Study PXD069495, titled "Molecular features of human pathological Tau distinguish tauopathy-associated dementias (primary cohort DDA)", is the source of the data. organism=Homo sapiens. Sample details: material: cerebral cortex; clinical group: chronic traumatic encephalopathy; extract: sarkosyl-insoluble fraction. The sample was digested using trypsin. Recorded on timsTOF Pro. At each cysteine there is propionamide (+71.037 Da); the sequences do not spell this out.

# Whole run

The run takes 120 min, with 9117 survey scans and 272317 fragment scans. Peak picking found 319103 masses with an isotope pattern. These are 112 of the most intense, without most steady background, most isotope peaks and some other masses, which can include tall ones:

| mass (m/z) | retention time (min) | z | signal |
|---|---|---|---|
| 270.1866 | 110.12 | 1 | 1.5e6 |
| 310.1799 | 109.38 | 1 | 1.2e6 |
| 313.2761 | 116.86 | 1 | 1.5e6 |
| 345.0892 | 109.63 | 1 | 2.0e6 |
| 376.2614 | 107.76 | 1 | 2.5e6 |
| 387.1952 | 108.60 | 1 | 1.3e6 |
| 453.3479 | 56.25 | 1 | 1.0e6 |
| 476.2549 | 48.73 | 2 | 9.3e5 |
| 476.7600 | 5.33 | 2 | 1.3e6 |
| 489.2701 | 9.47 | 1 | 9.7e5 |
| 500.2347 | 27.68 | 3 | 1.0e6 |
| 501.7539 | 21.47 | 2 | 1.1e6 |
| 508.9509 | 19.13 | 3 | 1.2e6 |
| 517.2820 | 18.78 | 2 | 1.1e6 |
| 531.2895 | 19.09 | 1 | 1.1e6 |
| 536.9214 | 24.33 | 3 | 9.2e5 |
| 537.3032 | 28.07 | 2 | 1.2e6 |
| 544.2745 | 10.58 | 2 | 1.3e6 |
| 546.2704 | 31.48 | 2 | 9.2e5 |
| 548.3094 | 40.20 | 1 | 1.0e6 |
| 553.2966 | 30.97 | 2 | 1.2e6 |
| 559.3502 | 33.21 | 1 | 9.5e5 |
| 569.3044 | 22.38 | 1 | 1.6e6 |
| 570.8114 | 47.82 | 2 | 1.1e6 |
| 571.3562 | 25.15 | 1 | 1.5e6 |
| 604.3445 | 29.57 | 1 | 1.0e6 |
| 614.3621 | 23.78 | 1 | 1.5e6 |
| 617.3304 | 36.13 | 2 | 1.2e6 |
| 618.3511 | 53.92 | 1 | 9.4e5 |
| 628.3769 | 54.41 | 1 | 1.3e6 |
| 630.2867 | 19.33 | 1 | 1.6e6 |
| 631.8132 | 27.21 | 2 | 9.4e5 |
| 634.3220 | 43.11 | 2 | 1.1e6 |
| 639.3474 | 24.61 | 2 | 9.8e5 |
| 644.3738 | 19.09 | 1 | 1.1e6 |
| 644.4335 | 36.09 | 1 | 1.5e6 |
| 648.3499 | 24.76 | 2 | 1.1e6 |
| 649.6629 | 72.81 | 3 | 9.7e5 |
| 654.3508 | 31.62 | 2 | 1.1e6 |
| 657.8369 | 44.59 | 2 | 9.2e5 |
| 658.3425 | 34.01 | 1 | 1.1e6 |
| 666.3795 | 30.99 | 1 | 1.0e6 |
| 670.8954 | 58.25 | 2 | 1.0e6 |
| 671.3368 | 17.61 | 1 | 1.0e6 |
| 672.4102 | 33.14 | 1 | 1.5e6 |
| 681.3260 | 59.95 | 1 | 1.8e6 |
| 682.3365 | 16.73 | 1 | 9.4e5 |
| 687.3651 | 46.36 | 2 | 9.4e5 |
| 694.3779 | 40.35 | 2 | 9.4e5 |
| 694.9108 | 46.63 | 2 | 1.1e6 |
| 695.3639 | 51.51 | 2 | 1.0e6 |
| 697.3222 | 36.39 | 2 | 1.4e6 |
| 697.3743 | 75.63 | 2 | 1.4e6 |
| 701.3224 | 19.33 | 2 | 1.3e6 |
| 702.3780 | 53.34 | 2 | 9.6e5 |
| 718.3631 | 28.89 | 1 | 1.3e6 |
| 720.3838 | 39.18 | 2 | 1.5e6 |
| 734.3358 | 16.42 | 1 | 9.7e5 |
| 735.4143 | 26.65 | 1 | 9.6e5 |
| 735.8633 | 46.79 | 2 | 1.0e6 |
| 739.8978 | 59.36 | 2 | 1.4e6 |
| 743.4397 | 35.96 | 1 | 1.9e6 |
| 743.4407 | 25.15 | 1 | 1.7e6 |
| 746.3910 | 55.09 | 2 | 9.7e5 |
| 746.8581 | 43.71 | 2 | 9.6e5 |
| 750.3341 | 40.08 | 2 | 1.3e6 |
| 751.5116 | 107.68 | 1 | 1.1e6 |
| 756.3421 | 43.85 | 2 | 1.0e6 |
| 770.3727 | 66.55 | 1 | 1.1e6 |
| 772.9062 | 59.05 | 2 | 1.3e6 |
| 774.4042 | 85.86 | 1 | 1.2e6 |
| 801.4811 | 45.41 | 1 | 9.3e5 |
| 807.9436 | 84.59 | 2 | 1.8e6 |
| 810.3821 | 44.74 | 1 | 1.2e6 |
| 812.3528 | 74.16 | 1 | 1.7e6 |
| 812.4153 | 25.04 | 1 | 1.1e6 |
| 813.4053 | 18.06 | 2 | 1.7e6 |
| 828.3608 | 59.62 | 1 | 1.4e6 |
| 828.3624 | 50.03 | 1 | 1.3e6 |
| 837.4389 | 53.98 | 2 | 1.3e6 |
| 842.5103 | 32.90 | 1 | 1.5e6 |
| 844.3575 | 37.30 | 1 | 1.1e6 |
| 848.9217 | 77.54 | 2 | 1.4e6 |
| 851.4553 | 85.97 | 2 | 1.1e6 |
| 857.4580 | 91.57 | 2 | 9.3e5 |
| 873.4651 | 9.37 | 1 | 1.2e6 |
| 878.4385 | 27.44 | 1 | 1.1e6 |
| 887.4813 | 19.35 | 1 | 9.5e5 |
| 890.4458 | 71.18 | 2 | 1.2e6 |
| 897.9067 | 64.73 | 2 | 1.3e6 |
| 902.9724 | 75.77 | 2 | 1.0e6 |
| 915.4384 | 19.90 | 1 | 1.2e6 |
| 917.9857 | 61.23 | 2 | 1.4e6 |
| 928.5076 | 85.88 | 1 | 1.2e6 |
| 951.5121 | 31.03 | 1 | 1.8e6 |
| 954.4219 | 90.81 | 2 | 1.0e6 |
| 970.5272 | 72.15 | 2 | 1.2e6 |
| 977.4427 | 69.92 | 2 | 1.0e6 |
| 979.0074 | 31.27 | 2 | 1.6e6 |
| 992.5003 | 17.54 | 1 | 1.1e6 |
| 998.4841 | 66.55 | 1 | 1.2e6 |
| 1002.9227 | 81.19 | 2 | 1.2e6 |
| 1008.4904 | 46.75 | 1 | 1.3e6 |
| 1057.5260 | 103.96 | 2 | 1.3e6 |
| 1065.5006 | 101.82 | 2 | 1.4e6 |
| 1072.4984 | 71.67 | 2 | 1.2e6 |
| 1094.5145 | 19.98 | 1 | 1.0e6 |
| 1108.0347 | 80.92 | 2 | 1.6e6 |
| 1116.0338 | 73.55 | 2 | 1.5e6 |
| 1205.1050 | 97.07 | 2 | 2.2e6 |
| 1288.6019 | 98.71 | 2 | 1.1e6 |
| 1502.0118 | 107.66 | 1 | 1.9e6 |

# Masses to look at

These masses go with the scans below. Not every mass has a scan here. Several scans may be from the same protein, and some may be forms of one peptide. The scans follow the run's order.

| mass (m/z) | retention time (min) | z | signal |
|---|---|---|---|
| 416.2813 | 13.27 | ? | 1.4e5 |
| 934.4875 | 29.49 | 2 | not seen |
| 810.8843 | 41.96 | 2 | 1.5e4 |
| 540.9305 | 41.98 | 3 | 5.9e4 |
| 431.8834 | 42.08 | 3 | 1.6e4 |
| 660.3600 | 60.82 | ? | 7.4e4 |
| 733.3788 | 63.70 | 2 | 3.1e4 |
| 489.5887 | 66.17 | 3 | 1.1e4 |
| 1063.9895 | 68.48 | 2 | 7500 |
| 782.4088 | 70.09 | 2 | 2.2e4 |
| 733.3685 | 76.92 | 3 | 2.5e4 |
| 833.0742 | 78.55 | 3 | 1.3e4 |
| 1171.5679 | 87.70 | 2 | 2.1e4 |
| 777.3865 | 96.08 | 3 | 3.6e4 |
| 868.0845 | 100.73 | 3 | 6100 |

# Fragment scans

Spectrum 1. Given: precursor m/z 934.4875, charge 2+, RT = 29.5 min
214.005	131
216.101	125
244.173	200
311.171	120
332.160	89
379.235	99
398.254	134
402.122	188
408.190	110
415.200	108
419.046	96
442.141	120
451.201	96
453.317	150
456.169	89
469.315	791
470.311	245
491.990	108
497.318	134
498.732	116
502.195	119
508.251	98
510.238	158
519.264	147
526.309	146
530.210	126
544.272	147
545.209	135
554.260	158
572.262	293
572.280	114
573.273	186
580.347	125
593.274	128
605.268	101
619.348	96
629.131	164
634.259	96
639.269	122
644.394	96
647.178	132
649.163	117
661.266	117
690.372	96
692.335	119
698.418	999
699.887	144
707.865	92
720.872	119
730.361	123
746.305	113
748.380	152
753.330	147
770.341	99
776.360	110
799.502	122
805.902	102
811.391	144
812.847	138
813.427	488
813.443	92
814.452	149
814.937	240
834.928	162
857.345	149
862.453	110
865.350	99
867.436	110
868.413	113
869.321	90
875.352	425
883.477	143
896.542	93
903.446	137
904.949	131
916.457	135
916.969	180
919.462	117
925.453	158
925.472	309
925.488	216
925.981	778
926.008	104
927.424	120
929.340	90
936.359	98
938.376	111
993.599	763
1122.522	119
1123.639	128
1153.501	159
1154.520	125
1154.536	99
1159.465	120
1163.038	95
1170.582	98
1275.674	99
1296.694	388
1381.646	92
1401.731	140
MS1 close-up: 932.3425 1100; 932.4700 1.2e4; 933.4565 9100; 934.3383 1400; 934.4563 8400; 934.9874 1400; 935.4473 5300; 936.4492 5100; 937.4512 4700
Matched peaks:
m/z 469.315: y_4
m/z 497.318: y_9(2+)
m/z 502.195: int TCEP
m/z 544.272: a_5
m/z 554.260: b_5-18
m/z 572.262: b_5
m/z 580.347: y_5-17
m/z 690.372: y_12-18(2+)
m/z 698.418: y_6
m/z 746.305: b_6
m/z 813.427: y_14(2+)
m/z 857.345: b_7-18
m/z 875.352: b_7
m/z 896.542: y_8
m/z 925.472: precursor-18(2+)
m/z 925.981: precursor-17(2+)
m/z 993.599: y_9
m/z 1153.501: b_10-17
m/z 1296.694: y_11
m/z 1381.646: b_12-18
Match: ELNNTCEPVVTQPKPK 90%

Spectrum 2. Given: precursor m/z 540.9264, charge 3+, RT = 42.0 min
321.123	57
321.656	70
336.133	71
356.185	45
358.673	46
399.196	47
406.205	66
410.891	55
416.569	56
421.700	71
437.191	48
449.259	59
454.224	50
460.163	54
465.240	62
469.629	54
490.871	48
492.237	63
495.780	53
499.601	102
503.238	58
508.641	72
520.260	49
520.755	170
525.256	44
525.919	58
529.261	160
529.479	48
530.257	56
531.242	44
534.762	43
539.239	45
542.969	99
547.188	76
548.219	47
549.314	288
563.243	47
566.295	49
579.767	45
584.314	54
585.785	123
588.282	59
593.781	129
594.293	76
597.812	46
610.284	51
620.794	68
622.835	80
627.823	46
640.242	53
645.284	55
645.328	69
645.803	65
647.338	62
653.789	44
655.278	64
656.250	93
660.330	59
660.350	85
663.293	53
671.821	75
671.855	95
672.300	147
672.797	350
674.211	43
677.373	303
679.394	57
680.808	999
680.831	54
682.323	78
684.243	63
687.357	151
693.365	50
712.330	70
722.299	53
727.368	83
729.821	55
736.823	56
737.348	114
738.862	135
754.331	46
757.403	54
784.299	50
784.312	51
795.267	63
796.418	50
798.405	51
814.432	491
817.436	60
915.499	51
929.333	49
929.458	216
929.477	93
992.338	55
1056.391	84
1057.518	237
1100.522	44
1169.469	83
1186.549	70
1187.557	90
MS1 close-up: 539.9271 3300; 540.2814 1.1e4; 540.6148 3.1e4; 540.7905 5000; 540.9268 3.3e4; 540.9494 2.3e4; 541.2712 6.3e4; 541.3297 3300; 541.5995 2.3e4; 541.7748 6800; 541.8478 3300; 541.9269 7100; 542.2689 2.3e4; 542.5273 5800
Matched peaks:
m/z 520.260: y_8-18(2+)
m/z 520.755: y_8-17(2+)
m/z 529.261: y_8(2+)
m/z 549.314: y_4
m/z 593.781: y_9(2+)
m/z 660.350: y_5-17
m/z 672.300: y_10-17(2+)
m/z 677.373: y_5
m/z 680.808: y_10(2+)
m/z 737.348: y_11(2+)
m/z 814.432: y_6
m/z 929.458: y_7
m/z 1057.518: y_8
m/z 1169.469: b_9-17
m/z 1186.549: y_9
m/z 1187.557: y_9 M+1
Match: FICEQDHQNFLR 99%

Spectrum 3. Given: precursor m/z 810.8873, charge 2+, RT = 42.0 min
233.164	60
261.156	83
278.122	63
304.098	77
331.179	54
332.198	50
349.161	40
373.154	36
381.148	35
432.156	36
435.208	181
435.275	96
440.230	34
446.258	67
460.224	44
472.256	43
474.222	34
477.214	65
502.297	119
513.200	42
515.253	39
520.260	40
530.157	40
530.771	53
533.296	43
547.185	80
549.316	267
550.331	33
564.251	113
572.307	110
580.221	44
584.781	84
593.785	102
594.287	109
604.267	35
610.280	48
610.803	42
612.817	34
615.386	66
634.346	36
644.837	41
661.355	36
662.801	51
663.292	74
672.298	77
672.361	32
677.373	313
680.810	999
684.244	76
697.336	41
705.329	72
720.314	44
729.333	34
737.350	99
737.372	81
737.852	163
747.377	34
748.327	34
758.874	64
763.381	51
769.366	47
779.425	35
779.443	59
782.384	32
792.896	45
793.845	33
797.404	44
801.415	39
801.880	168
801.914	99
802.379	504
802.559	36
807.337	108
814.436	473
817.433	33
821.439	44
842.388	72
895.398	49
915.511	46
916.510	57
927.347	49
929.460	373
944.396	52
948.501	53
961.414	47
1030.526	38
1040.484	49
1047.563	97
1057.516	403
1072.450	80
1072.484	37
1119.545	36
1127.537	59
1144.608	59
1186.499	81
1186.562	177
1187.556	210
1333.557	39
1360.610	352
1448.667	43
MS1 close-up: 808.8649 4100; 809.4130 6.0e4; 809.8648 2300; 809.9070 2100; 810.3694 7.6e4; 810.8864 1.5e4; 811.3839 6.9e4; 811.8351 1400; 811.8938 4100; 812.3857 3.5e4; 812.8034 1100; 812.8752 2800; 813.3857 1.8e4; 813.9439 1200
Same neutral mass as scan 2, at another charge and at about the same time. The peaks in common include that scan's y_5, y_6, y_7, y_8, y_9, y_9(2+), y_10(2+) and y_11(2+).
Matched peaks:
m/z 233.164: a_2
m/z 304.098: int CE
m/z 432.156: int CEQ
m/z 435.208: b_3
m/z 435.275: y_3
m/z 520.260: y_8-18(2+)
m/z 547.185: int CEQD
m/z 549.316: y_4
m/z 564.251: b_4
m/z 584.781: y_9-18(2+)
m/z 593.785: y_9(2+)
m/z 594.287: y_9(2+) M+1
m/z 672.298: y_10-17(2+)
m/z 677.373: y_5
m/z 680.810: y_10(2+)
m/z 737.350: y_11(2+)
m/z 737.852: y_11(2+) M+1
m/z 797.404: y_6-17
m/z 801.880: precursor-18(2+)
m/z 802.379: precursor-17(2+)
m/z 807.337: b_6
m/z 814.436: y_6
m/z 929.460: y_7
m/z 944.396: b_7
m/z 1040.484: y_8-17
m/z 1057.516: y_8
m/z 1072.450: b_8
m/z 1186.499: b_9
m/z 1186.562: y_9
m/z 1187.556: y_9 M+1
m/z 1333.557: b_10
m/z 1360.610: y_10
Match: FICEQDHQNFLR 99%

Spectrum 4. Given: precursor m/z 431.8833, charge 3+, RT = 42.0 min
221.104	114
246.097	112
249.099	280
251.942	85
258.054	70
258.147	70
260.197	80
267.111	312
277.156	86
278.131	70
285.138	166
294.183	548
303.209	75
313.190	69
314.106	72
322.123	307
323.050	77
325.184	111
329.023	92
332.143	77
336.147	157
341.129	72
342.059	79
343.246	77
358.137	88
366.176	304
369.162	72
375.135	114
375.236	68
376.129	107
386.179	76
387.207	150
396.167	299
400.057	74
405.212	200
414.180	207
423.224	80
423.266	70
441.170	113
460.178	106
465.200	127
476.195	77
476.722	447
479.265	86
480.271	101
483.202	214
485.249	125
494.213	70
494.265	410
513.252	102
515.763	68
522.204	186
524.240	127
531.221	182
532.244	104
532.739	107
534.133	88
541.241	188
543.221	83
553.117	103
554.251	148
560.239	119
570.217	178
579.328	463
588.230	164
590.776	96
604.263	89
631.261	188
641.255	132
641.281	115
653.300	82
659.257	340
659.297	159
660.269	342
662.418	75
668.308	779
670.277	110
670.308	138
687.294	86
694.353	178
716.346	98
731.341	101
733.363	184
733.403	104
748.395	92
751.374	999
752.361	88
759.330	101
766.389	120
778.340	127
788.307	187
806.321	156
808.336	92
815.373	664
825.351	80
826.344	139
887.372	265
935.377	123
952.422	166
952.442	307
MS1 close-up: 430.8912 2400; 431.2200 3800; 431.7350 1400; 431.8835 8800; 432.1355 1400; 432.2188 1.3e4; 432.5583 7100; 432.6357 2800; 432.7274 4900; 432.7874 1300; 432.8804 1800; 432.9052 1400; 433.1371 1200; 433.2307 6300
Matched peaks:
m/z 277.156: y_2-17
m/z 294.183: y_2
m/z 366.176: int VEH
m/z 375.135: int CAE
m/z 396.167: int EHF-18
m/z 405.212: y_3-18
m/z 414.180: int EHF
m/z 423.224: y_3
m/z 476.722: y_7(2+)
m/z 479.265: b_4
m/z 494.265: y_4
m/z 522.204: int FCAE
m/z 532.244: y_8-18(2+)
m/z 532.739: y_8-17(2+)
m/z 541.241: y_8(2+)
m/z 590.776: y_9(2+)
m/z 668.308: y_5
m/z 815.373: y_6
m/z 952.442: y_7
Match: LVEHFCAEFK 99%

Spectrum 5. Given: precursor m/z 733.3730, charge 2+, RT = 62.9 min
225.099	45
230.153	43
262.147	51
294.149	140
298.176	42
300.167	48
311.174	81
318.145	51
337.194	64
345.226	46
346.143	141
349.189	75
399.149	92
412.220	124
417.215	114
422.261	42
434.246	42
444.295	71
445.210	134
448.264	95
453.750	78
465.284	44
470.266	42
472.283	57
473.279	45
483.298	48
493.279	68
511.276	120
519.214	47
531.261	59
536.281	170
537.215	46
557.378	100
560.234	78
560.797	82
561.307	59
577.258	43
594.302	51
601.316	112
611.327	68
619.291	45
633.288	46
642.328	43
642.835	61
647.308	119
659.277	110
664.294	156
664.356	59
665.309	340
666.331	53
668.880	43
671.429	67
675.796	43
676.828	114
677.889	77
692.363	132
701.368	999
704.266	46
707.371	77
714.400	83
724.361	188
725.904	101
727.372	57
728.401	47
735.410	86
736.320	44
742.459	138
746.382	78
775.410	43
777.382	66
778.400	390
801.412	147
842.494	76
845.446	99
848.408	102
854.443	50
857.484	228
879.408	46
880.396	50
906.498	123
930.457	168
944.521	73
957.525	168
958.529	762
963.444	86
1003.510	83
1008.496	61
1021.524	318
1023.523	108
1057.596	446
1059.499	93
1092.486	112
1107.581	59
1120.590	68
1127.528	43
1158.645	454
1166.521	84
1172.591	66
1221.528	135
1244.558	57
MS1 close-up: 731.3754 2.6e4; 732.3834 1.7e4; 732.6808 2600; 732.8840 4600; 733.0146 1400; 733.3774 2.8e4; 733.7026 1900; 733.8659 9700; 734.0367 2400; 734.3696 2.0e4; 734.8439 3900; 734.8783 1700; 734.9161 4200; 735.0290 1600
Matched peaks:
m/z 294.149: y_2
m/z 318.145: a_3
m/z 346.143: b_3
m/z 417.215: a_4
m/z 445.210: b_4
m/z 453.750: y_7(2+)
m/z 519.214: int EELM[Oxidation]
m/z 536.281: y_4
m/z 560.234: b_5
m/z 560.797: y_9(2+)
m/z 601.316: y_5-64
m/z 642.328: y_10(2+)
m/z 642.835: y_10(2+) M+1
m/z 647.308: y_5-18
m/z 665.309: y_5
m/z 701.368: precursor-64(2+)
m/z 714.400: y_6-64
m/z 724.361: precursor-18(2+)
m/z 778.400: y_6
m/z 801.412: b_7
m/z 842.494: y_7-64
m/z 906.498: y_7
m/z 930.457: b_8
m/z 957.525: y_8-64
m/z 1003.510: y_8-18
m/z 1021.524: y_8
m/z 1059.499: b_9
m/z 1120.590: y_9
m/z 1172.591: b_10
Match: [Gln->pyro-Glu]-QAYVDKLEELM[Oxidation]K 99%
Likely interfering peptide: VFEEDALSWEDK, charge 2, m/z 734.34; its peaks: y_4 577.258, y_5 664.294, y_6 777.382, y_8 963.444, y_9 1092.486, y_10 1221.528

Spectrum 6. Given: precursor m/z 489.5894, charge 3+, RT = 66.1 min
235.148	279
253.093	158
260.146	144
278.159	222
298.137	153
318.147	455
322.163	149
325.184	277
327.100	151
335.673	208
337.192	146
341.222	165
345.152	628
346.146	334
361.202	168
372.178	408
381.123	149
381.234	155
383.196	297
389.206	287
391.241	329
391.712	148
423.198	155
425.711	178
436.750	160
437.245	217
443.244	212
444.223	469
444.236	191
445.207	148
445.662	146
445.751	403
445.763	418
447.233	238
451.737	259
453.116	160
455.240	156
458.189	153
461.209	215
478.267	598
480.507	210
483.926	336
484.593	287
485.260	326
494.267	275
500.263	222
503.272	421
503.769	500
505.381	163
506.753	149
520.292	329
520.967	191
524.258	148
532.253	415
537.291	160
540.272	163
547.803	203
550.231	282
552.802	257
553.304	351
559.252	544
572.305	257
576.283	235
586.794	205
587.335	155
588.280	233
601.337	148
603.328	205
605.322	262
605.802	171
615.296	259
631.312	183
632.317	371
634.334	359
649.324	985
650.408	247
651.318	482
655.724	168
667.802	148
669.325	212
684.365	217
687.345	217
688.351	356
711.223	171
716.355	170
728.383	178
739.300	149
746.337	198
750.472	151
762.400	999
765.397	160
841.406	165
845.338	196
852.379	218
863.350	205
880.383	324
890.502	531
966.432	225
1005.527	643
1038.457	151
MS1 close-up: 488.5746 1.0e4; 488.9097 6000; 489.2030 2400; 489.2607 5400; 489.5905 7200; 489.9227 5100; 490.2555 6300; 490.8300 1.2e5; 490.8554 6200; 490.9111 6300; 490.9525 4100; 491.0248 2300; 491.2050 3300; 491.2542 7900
Matched peaks:
m/z 278.159: y_2
m/z 345.152: b_3-18
m/z 346.146: b_3-17
m/z 372.178: int LEE
m/z 391.241: y_3
m/z 436.750: y_7-18(2+)
m/z 437.245: y_7-17(2+)
m/z 444.223: b_4-18
m/z 445.207: b_4-17
m/z 445.751: y_7(2+)
m/z 485.260: int LEEL
m/z 494.267: y_8-18(2+)
m/z 503.272: y_8(2+)
m/z 503.769: y_8(2+) M+1
m/z 552.802: y_9(2+)
m/z 553.304: y_9(2+) M+1
m/z 559.252: b_5-18
m/z 586.794: b_10-17(2+)
m/z 631.312: y_5-18
m/z 634.334: y_10(2+)
m/z 649.324: y_5
m/z 687.345: b_6-18
m/z 762.400: y_6
m/z 890.502: y_7
m/z 1005.527: y_8
Match: QAYVDKLEELMK 99%

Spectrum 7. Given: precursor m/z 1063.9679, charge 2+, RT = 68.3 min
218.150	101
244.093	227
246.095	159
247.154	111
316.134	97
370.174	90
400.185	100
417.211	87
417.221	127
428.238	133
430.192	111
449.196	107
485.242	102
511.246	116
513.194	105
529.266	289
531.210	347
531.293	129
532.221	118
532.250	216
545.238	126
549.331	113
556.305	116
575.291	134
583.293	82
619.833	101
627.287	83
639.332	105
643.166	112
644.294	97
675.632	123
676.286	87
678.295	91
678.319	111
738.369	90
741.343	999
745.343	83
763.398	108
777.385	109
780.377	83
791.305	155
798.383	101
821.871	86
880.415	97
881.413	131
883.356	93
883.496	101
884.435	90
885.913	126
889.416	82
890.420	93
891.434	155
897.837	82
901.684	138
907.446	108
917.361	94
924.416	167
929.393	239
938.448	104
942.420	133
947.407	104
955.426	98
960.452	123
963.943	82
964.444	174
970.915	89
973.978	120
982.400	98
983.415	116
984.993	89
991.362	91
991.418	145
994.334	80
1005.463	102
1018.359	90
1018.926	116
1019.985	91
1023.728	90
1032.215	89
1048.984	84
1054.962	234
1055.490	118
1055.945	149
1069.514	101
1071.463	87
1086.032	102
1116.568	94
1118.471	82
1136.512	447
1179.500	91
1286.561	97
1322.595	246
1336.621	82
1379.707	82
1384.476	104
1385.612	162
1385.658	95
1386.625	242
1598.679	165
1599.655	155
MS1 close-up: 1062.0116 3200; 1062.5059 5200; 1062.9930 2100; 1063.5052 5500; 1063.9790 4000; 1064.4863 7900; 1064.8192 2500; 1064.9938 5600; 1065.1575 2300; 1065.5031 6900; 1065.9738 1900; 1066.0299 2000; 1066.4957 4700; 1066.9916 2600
Matched peaks:
m/z 218.150: y_2
m/z 430.192: b_4
m/z 511.246: b_5-18
m/z 529.266: b_5
m/z 531.293: y_5
m/z 676.286: b_6
m/z 678.319: y_6
m/z 741.343: b_7-64
m/z 777.385: y_7
m/z 891.434: y_8
m/z 970.915: y_16(2+)
m/z 991.418: b_8
m/z 1005.463: y_9
m/z 1054.962: precursor-18(2+)
m/z 1136.512: y_10
m/z 1322.595: y_11
m/z 1385.612: b_12-64
m/z 1386.625: b_12-64 M+1
m/z 1598.679: y_13
Match: SVNEVM[Oxidation]EWMNNVM[Oxidation]NAQAK 99%

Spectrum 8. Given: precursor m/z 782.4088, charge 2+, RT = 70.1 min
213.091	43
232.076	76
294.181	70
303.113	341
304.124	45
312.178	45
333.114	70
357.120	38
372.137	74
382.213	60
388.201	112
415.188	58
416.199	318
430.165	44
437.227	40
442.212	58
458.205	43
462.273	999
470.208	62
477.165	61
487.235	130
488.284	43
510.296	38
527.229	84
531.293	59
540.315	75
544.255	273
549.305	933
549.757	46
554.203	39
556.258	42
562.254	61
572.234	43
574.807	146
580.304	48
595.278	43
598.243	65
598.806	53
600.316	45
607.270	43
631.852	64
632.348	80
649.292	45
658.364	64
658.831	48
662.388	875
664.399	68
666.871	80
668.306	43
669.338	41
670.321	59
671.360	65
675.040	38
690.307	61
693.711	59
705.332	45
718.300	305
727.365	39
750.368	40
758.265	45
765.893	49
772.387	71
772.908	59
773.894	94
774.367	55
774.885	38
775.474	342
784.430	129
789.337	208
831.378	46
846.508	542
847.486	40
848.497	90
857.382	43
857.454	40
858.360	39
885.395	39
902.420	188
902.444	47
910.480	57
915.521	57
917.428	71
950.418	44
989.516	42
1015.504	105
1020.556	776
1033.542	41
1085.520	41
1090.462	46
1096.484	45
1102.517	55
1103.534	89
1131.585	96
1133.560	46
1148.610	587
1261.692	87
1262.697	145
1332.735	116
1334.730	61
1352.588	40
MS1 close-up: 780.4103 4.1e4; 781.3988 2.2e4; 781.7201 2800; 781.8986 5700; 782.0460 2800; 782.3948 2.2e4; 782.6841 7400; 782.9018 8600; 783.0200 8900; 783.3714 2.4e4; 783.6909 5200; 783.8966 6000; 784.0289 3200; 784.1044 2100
Matched peaks:
m/z 232.076: b_2
m/z 294.181: y_2
m/z 303.113: b_3
m/z 388.201: a_4
m/z 416.199: b_4
m/z 462.273: y_4
m/z 487.235: int CALQ
m/z 527.229: b_5-17
m/z 531.293: y_5-18
m/z 544.255: b_5
m/z 549.305: y_5
m/z 574.807: y_10(2+)
m/z 658.364: y_12-17(2+)
m/z 662.388: y_6
m/z 666.871: y_12(2+)
m/z 690.307: a_6
m/z 718.300: b_6
m/z 773.894: precursor-17(2+)
m/z 775.474: y_7
m/z 789.337: b_7
m/z 846.508: y_8
m/z 885.395: b_8-17
m/z 902.420: b_8
m/z 1015.504: b_9
m/z 1020.556: y_9
m/z 1085.520: b_10-17
m/z 1131.585: y_10-17
m/z 1148.610: y_10
m/z 1261.692: y_11
m/z 1332.735: y_12
Match: GCALQCAILSPAFK 99%

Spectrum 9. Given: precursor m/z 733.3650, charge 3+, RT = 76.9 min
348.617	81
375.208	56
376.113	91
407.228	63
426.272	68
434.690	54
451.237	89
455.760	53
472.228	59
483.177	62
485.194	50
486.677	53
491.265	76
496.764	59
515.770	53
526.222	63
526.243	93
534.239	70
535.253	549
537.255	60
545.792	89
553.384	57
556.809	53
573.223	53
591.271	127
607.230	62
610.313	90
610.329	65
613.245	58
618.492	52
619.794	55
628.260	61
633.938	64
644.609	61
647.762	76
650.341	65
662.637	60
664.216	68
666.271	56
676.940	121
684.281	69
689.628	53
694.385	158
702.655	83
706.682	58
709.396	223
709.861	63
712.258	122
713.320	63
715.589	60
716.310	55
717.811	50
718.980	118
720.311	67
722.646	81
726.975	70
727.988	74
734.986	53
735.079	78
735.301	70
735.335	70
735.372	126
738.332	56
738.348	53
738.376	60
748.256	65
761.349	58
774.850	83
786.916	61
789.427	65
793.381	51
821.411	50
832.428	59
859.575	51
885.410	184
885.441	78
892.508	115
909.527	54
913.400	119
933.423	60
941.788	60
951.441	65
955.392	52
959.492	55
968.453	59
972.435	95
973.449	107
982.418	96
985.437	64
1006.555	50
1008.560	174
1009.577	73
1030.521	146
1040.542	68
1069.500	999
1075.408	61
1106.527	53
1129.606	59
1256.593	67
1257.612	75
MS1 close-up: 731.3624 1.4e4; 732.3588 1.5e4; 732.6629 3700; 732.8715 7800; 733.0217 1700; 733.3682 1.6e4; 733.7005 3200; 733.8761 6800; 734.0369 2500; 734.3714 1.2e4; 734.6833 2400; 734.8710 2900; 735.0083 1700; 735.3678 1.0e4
Matched peaks:
m/z 434.690: y_7-17(2+)
m/z 515.770: b_9(2+)
m/z 526.243: y_9-18(2+)
m/z 535.253: y_9(2+)
m/z 591.271: y_5
m/z 619.794: y_11-17(2+)
m/z 713.320: b_6-18
m/z 738.348: y_6
m/z 821.411: y_14(2+)
m/z 885.410: y_7
m/z 972.435: y_8
m/z 1030.521: b_9
m/z 1069.500: y_9
m/z 1129.606: b_10
Match: KP[Oxidation]VTDCVISVPSFFTDAER 30%

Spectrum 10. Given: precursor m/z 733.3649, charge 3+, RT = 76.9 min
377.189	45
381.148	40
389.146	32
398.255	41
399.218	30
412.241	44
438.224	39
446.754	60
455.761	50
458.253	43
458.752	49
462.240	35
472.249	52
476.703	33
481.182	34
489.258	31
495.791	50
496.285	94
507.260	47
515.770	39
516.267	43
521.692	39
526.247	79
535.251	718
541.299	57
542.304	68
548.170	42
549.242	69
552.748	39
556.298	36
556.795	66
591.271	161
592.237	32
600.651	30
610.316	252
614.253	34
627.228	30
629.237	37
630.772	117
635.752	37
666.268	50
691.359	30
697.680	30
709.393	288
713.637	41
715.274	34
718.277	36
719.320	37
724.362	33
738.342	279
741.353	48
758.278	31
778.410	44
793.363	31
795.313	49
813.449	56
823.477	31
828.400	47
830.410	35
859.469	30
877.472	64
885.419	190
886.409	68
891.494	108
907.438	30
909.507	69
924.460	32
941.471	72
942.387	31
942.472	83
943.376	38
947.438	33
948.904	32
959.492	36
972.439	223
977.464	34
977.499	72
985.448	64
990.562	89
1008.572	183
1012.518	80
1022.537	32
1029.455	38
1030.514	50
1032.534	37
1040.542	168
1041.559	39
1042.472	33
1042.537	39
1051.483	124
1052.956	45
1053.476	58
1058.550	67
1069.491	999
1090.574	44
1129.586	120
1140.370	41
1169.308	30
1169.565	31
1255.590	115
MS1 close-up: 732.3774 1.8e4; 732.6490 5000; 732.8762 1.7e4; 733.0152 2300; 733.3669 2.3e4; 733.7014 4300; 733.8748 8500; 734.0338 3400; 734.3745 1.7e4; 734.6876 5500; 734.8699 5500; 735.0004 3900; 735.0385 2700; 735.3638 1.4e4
Matched peaks:
m/z 389.146: int DCV
m/z 472.249: b_8(2+)
m/z 515.770: b_9(2+)
m/z 516.267: b_9(2+) M+1
m/z 526.247: y_9-18(2+)
m/z 535.251: y_9(2+)
m/z 556.298: b_10-18(2+)
m/z 556.795: b_10-17(2+)
m/z 591.271: y_5
m/z 738.342: y_6
m/z 830.410: b_7
m/z 885.419: y_7
m/z 972.439: y_8
m/z 1012.518: b_9-18
m/z 1030.514: b_9
m/z 1051.483: y_9-18
m/z 1069.491: y_9
m/z 1129.586: b_10
m/z 1255.590: y_11
Match: KP[Oxidation]VTDCVISVPSFFTDAER 30%

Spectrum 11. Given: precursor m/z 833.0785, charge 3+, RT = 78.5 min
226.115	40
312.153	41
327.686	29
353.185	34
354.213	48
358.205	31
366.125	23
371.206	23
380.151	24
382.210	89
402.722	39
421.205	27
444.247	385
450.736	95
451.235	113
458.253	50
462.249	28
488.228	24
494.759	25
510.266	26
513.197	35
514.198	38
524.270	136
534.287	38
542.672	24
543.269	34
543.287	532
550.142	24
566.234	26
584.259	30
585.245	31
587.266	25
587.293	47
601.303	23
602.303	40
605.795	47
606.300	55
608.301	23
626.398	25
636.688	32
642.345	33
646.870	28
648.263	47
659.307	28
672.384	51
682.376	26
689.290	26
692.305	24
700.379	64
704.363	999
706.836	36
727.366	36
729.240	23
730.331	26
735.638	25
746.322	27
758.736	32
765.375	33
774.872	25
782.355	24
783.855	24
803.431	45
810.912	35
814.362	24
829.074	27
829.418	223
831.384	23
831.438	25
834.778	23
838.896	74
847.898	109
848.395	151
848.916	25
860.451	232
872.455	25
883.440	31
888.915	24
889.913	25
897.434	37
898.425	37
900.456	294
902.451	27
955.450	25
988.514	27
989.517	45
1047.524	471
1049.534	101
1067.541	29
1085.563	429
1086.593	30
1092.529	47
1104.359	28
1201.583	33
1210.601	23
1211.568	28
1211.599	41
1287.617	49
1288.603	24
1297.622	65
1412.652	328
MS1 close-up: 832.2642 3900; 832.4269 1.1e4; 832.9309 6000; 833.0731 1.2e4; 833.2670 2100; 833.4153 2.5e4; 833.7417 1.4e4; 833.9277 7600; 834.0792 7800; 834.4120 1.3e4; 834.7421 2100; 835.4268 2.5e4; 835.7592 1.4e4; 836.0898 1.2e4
Matched peaks:
m/z 382.210: int PQGV
m/z 444.247: y_4
m/z 450.736: b_8(2+)
m/z 458.253: b_4
m/z 494.759: y_9(2+)
m/z 513.197: int FYSD
m/z 524.270: b_9(2+)
m/z 534.287: y_10-18(2+)
m/z 543.287: y_10(2+)
m/z 587.293: b_5
m/z 605.795: b_10(2+)
m/z 606.300: b_10(2+) M+1
m/z 672.384: a_6
m/z 682.376: b_6-18
m/z 700.379: b_6
m/z 704.363: y_6
m/z 706.836: b_12(2+)
m/z 803.431: y_7
m/z 829.418: b_7
m/z 838.896: b_15-18(2+)
m/z 847.898: b_15(2+)
m/z 848.395: b_15(2+) M+1
m/z 860.451: y_8
m/z 883.440: b_8-17
m/z 888.915: b_16-17(2+)
m/z 897.434: b_16(2+)
m/z 900.456: b_8
m/z 988.514: y_9
m/z 1047.524: b_9
m/z 1067.541: y_10-18
m/z 1085.563: y_10
m/z 1210.601: b_10
m/z 1287.617: y_12
m/z 1297.622: b_11
m/z 1412.652: b_12
Match: RGPFELEAFYSDPQGVPYPEAK 99%

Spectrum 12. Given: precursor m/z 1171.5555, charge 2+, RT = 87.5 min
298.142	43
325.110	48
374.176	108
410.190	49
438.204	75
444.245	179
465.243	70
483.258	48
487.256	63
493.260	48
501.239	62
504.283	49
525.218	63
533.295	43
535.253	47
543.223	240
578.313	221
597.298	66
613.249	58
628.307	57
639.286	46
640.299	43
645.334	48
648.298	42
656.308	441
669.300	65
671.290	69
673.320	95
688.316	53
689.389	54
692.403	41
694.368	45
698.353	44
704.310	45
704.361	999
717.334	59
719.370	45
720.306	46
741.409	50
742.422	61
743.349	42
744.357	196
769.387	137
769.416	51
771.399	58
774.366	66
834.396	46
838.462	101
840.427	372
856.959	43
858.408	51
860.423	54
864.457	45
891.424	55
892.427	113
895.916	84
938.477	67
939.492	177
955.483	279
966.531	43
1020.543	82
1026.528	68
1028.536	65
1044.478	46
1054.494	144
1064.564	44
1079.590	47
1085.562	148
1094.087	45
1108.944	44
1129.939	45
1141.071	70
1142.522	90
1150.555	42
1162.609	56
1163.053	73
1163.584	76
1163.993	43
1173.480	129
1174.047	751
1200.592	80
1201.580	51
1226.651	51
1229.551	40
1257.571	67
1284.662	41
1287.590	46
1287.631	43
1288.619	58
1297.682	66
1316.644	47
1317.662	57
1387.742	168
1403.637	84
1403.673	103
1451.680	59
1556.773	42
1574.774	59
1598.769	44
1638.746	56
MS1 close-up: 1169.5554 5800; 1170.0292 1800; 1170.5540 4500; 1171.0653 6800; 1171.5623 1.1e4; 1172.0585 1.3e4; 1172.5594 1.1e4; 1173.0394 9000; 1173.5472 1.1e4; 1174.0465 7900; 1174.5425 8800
Matched peaks:
m/z 298.142: int PEA
m/z 444.245: y_4
m/z 487.256: int PFEL
m/z 673.320: b_6
m/z 704.361: y_6
m/z 717.334: y_13-17(2+)
m/z 744.357: b_7
m/z 891.424: b_8
m/z 892.427: b_8 M+1
m/z 1054.494: b_9
m/z 1085.562: y_10
m/z 1200.592: y_11
m/z 1287.631: y_12
Match: GPFELEAFYSDPQGVPYPEAK at M+1 35%; alternatively GPFELEAFYSDPQ[Deamidated]GVPYPEAK 10%
The 1 Da shift has two readings: isotope or deamidation.

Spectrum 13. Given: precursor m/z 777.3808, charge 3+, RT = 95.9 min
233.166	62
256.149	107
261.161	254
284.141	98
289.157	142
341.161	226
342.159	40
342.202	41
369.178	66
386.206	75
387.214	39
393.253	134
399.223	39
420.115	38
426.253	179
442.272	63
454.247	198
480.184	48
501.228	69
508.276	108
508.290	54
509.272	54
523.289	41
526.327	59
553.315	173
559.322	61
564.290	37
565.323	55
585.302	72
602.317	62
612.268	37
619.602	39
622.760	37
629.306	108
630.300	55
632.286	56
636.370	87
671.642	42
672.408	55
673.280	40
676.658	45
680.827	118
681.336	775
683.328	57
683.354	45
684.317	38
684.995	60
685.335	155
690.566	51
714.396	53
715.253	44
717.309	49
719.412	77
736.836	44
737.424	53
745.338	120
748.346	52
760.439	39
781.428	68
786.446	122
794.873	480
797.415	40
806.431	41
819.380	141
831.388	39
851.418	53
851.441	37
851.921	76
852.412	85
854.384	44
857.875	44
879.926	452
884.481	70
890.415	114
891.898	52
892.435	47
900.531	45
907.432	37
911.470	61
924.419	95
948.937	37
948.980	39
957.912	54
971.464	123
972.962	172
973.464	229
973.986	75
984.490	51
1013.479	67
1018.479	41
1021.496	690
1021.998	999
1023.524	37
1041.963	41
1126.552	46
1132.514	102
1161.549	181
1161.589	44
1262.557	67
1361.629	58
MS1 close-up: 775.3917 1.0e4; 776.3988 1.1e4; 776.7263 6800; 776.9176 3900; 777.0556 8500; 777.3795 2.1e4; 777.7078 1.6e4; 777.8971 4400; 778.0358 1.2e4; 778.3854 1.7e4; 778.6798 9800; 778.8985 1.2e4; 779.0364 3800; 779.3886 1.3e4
Matched peaks: none
Match: no peptide assigned

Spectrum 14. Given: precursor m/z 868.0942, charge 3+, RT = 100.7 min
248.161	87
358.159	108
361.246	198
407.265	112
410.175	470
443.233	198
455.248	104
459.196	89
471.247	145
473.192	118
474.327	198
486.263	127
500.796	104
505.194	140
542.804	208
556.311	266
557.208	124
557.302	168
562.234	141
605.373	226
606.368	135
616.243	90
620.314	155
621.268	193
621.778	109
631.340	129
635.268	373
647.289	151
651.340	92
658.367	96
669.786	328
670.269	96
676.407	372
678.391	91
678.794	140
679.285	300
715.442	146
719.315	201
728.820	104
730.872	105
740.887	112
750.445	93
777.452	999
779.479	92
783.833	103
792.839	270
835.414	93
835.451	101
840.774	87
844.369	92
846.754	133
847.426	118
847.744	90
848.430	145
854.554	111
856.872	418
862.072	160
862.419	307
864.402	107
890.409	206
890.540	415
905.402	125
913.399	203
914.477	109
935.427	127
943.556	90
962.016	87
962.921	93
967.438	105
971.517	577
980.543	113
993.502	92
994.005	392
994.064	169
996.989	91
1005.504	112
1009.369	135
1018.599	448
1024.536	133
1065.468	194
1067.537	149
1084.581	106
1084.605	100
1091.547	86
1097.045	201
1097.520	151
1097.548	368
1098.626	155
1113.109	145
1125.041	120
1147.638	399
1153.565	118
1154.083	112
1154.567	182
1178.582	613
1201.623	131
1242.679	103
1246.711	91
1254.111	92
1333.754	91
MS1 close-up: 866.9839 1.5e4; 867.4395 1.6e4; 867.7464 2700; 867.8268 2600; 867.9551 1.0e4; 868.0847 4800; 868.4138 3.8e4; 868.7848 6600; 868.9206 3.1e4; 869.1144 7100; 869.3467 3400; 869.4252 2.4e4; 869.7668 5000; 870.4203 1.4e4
Matched peaks:
m/z 248.161: y_2
m/z 361.246: y_3
m/z 410.175: b_3
m/z 474.327: y_4
m/z 500.796: y_9-18(2+)
m/z 505.194: b_8(2+)
m/z 557.208: b_4
m/z 605.373: y_5
m/z 635.268: b_10(2+)
m/z 658.367: y_12-18(2+)
m/z 669.786: b_11-18(2+)
m/z 676.407: y_6
m/z 678.794: b_11(2+)
m/z 719.315: b_12-18(2+)
m/z 777.452: y_7
m/z 783.833: b_13-18(2+)
m/z 792.839: b_13(2+)
m/z 846.754: precursor-64(3+)
m/z 856.872: b_14(2+)
m/z 862.419: precursor-17(3+)
m/z 890.540: y_8
m/z 913.399: b_15(2+)
m/z 1009.369: b_8
m/z 1018.599: y_9
m/z 1097.045: y_19(2+)
m/z 1097.548: y_19(2+) M+1
m/z 1147.638: y_10
m/z 1178.582: y_20(2+)
m/z 1246.711: y_11
m/z 1333.754: y_12
Match: VM[Oxidation]YM[Oxidation]GEEHLFSVEQITAMLLTK 99%

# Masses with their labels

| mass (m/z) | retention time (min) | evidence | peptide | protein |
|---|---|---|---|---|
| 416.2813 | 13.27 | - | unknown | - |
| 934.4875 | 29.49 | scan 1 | ELNNTCEPVVTQPKPK | HSPH1 |
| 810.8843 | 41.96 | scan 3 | FICEQDHQNFLR | HSPH1 |
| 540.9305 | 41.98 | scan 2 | FICEQDHQNFLR | HSPH1 |
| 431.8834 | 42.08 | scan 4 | LVEHFCAEFK | HSPH1 |
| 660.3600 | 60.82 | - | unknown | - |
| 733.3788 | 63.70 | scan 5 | [Gln->pyro-Glu]-QAYVDKLEELM[Oxidation]K | HSPH1 |
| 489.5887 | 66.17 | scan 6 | QAYVDKLEELMK | HSPH1 |
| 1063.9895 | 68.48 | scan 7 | SVNEVM[Oxidation]EWMNNVM[Oxidation]NAQAK | HSPH1 |
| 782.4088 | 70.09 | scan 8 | GCALQCAILSPAFK | HSPH1 (or a close relative) |
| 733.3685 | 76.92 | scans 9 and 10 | KP[Oxidation]VTDCVISVPSFFTDAER (only a guess) | HSPH1, if the peptide is right |
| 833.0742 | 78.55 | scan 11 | RGPFELEAFYSDPQGVPYPEAK | HSPH1 |
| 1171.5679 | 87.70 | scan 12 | GPFELEAFYSDPQGVPYPEAK at M+1 (only a guess) | HSPH1, if the peptide is right |
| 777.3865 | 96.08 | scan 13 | unknown | - |
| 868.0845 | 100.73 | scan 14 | VM[Oxidation]YM[Oxidation]GEEHLFSVEQITAMLLTK | HSPH1 |

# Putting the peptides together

- Scans 1, 2, 3, 4, 5, 6, 7, 8, 11 and 14: 8 peptides of Heat shock protein 105 kDa (HSPH1, Q92598). These scans cover residues 103-124, 240-249, 375-388, 437-458, 656-667, 686-697, 754-771 and 791-806 of its 858 residues. 1 of the peptides could also come from a close relative. Scans 9, 10 and 12 may belong here too.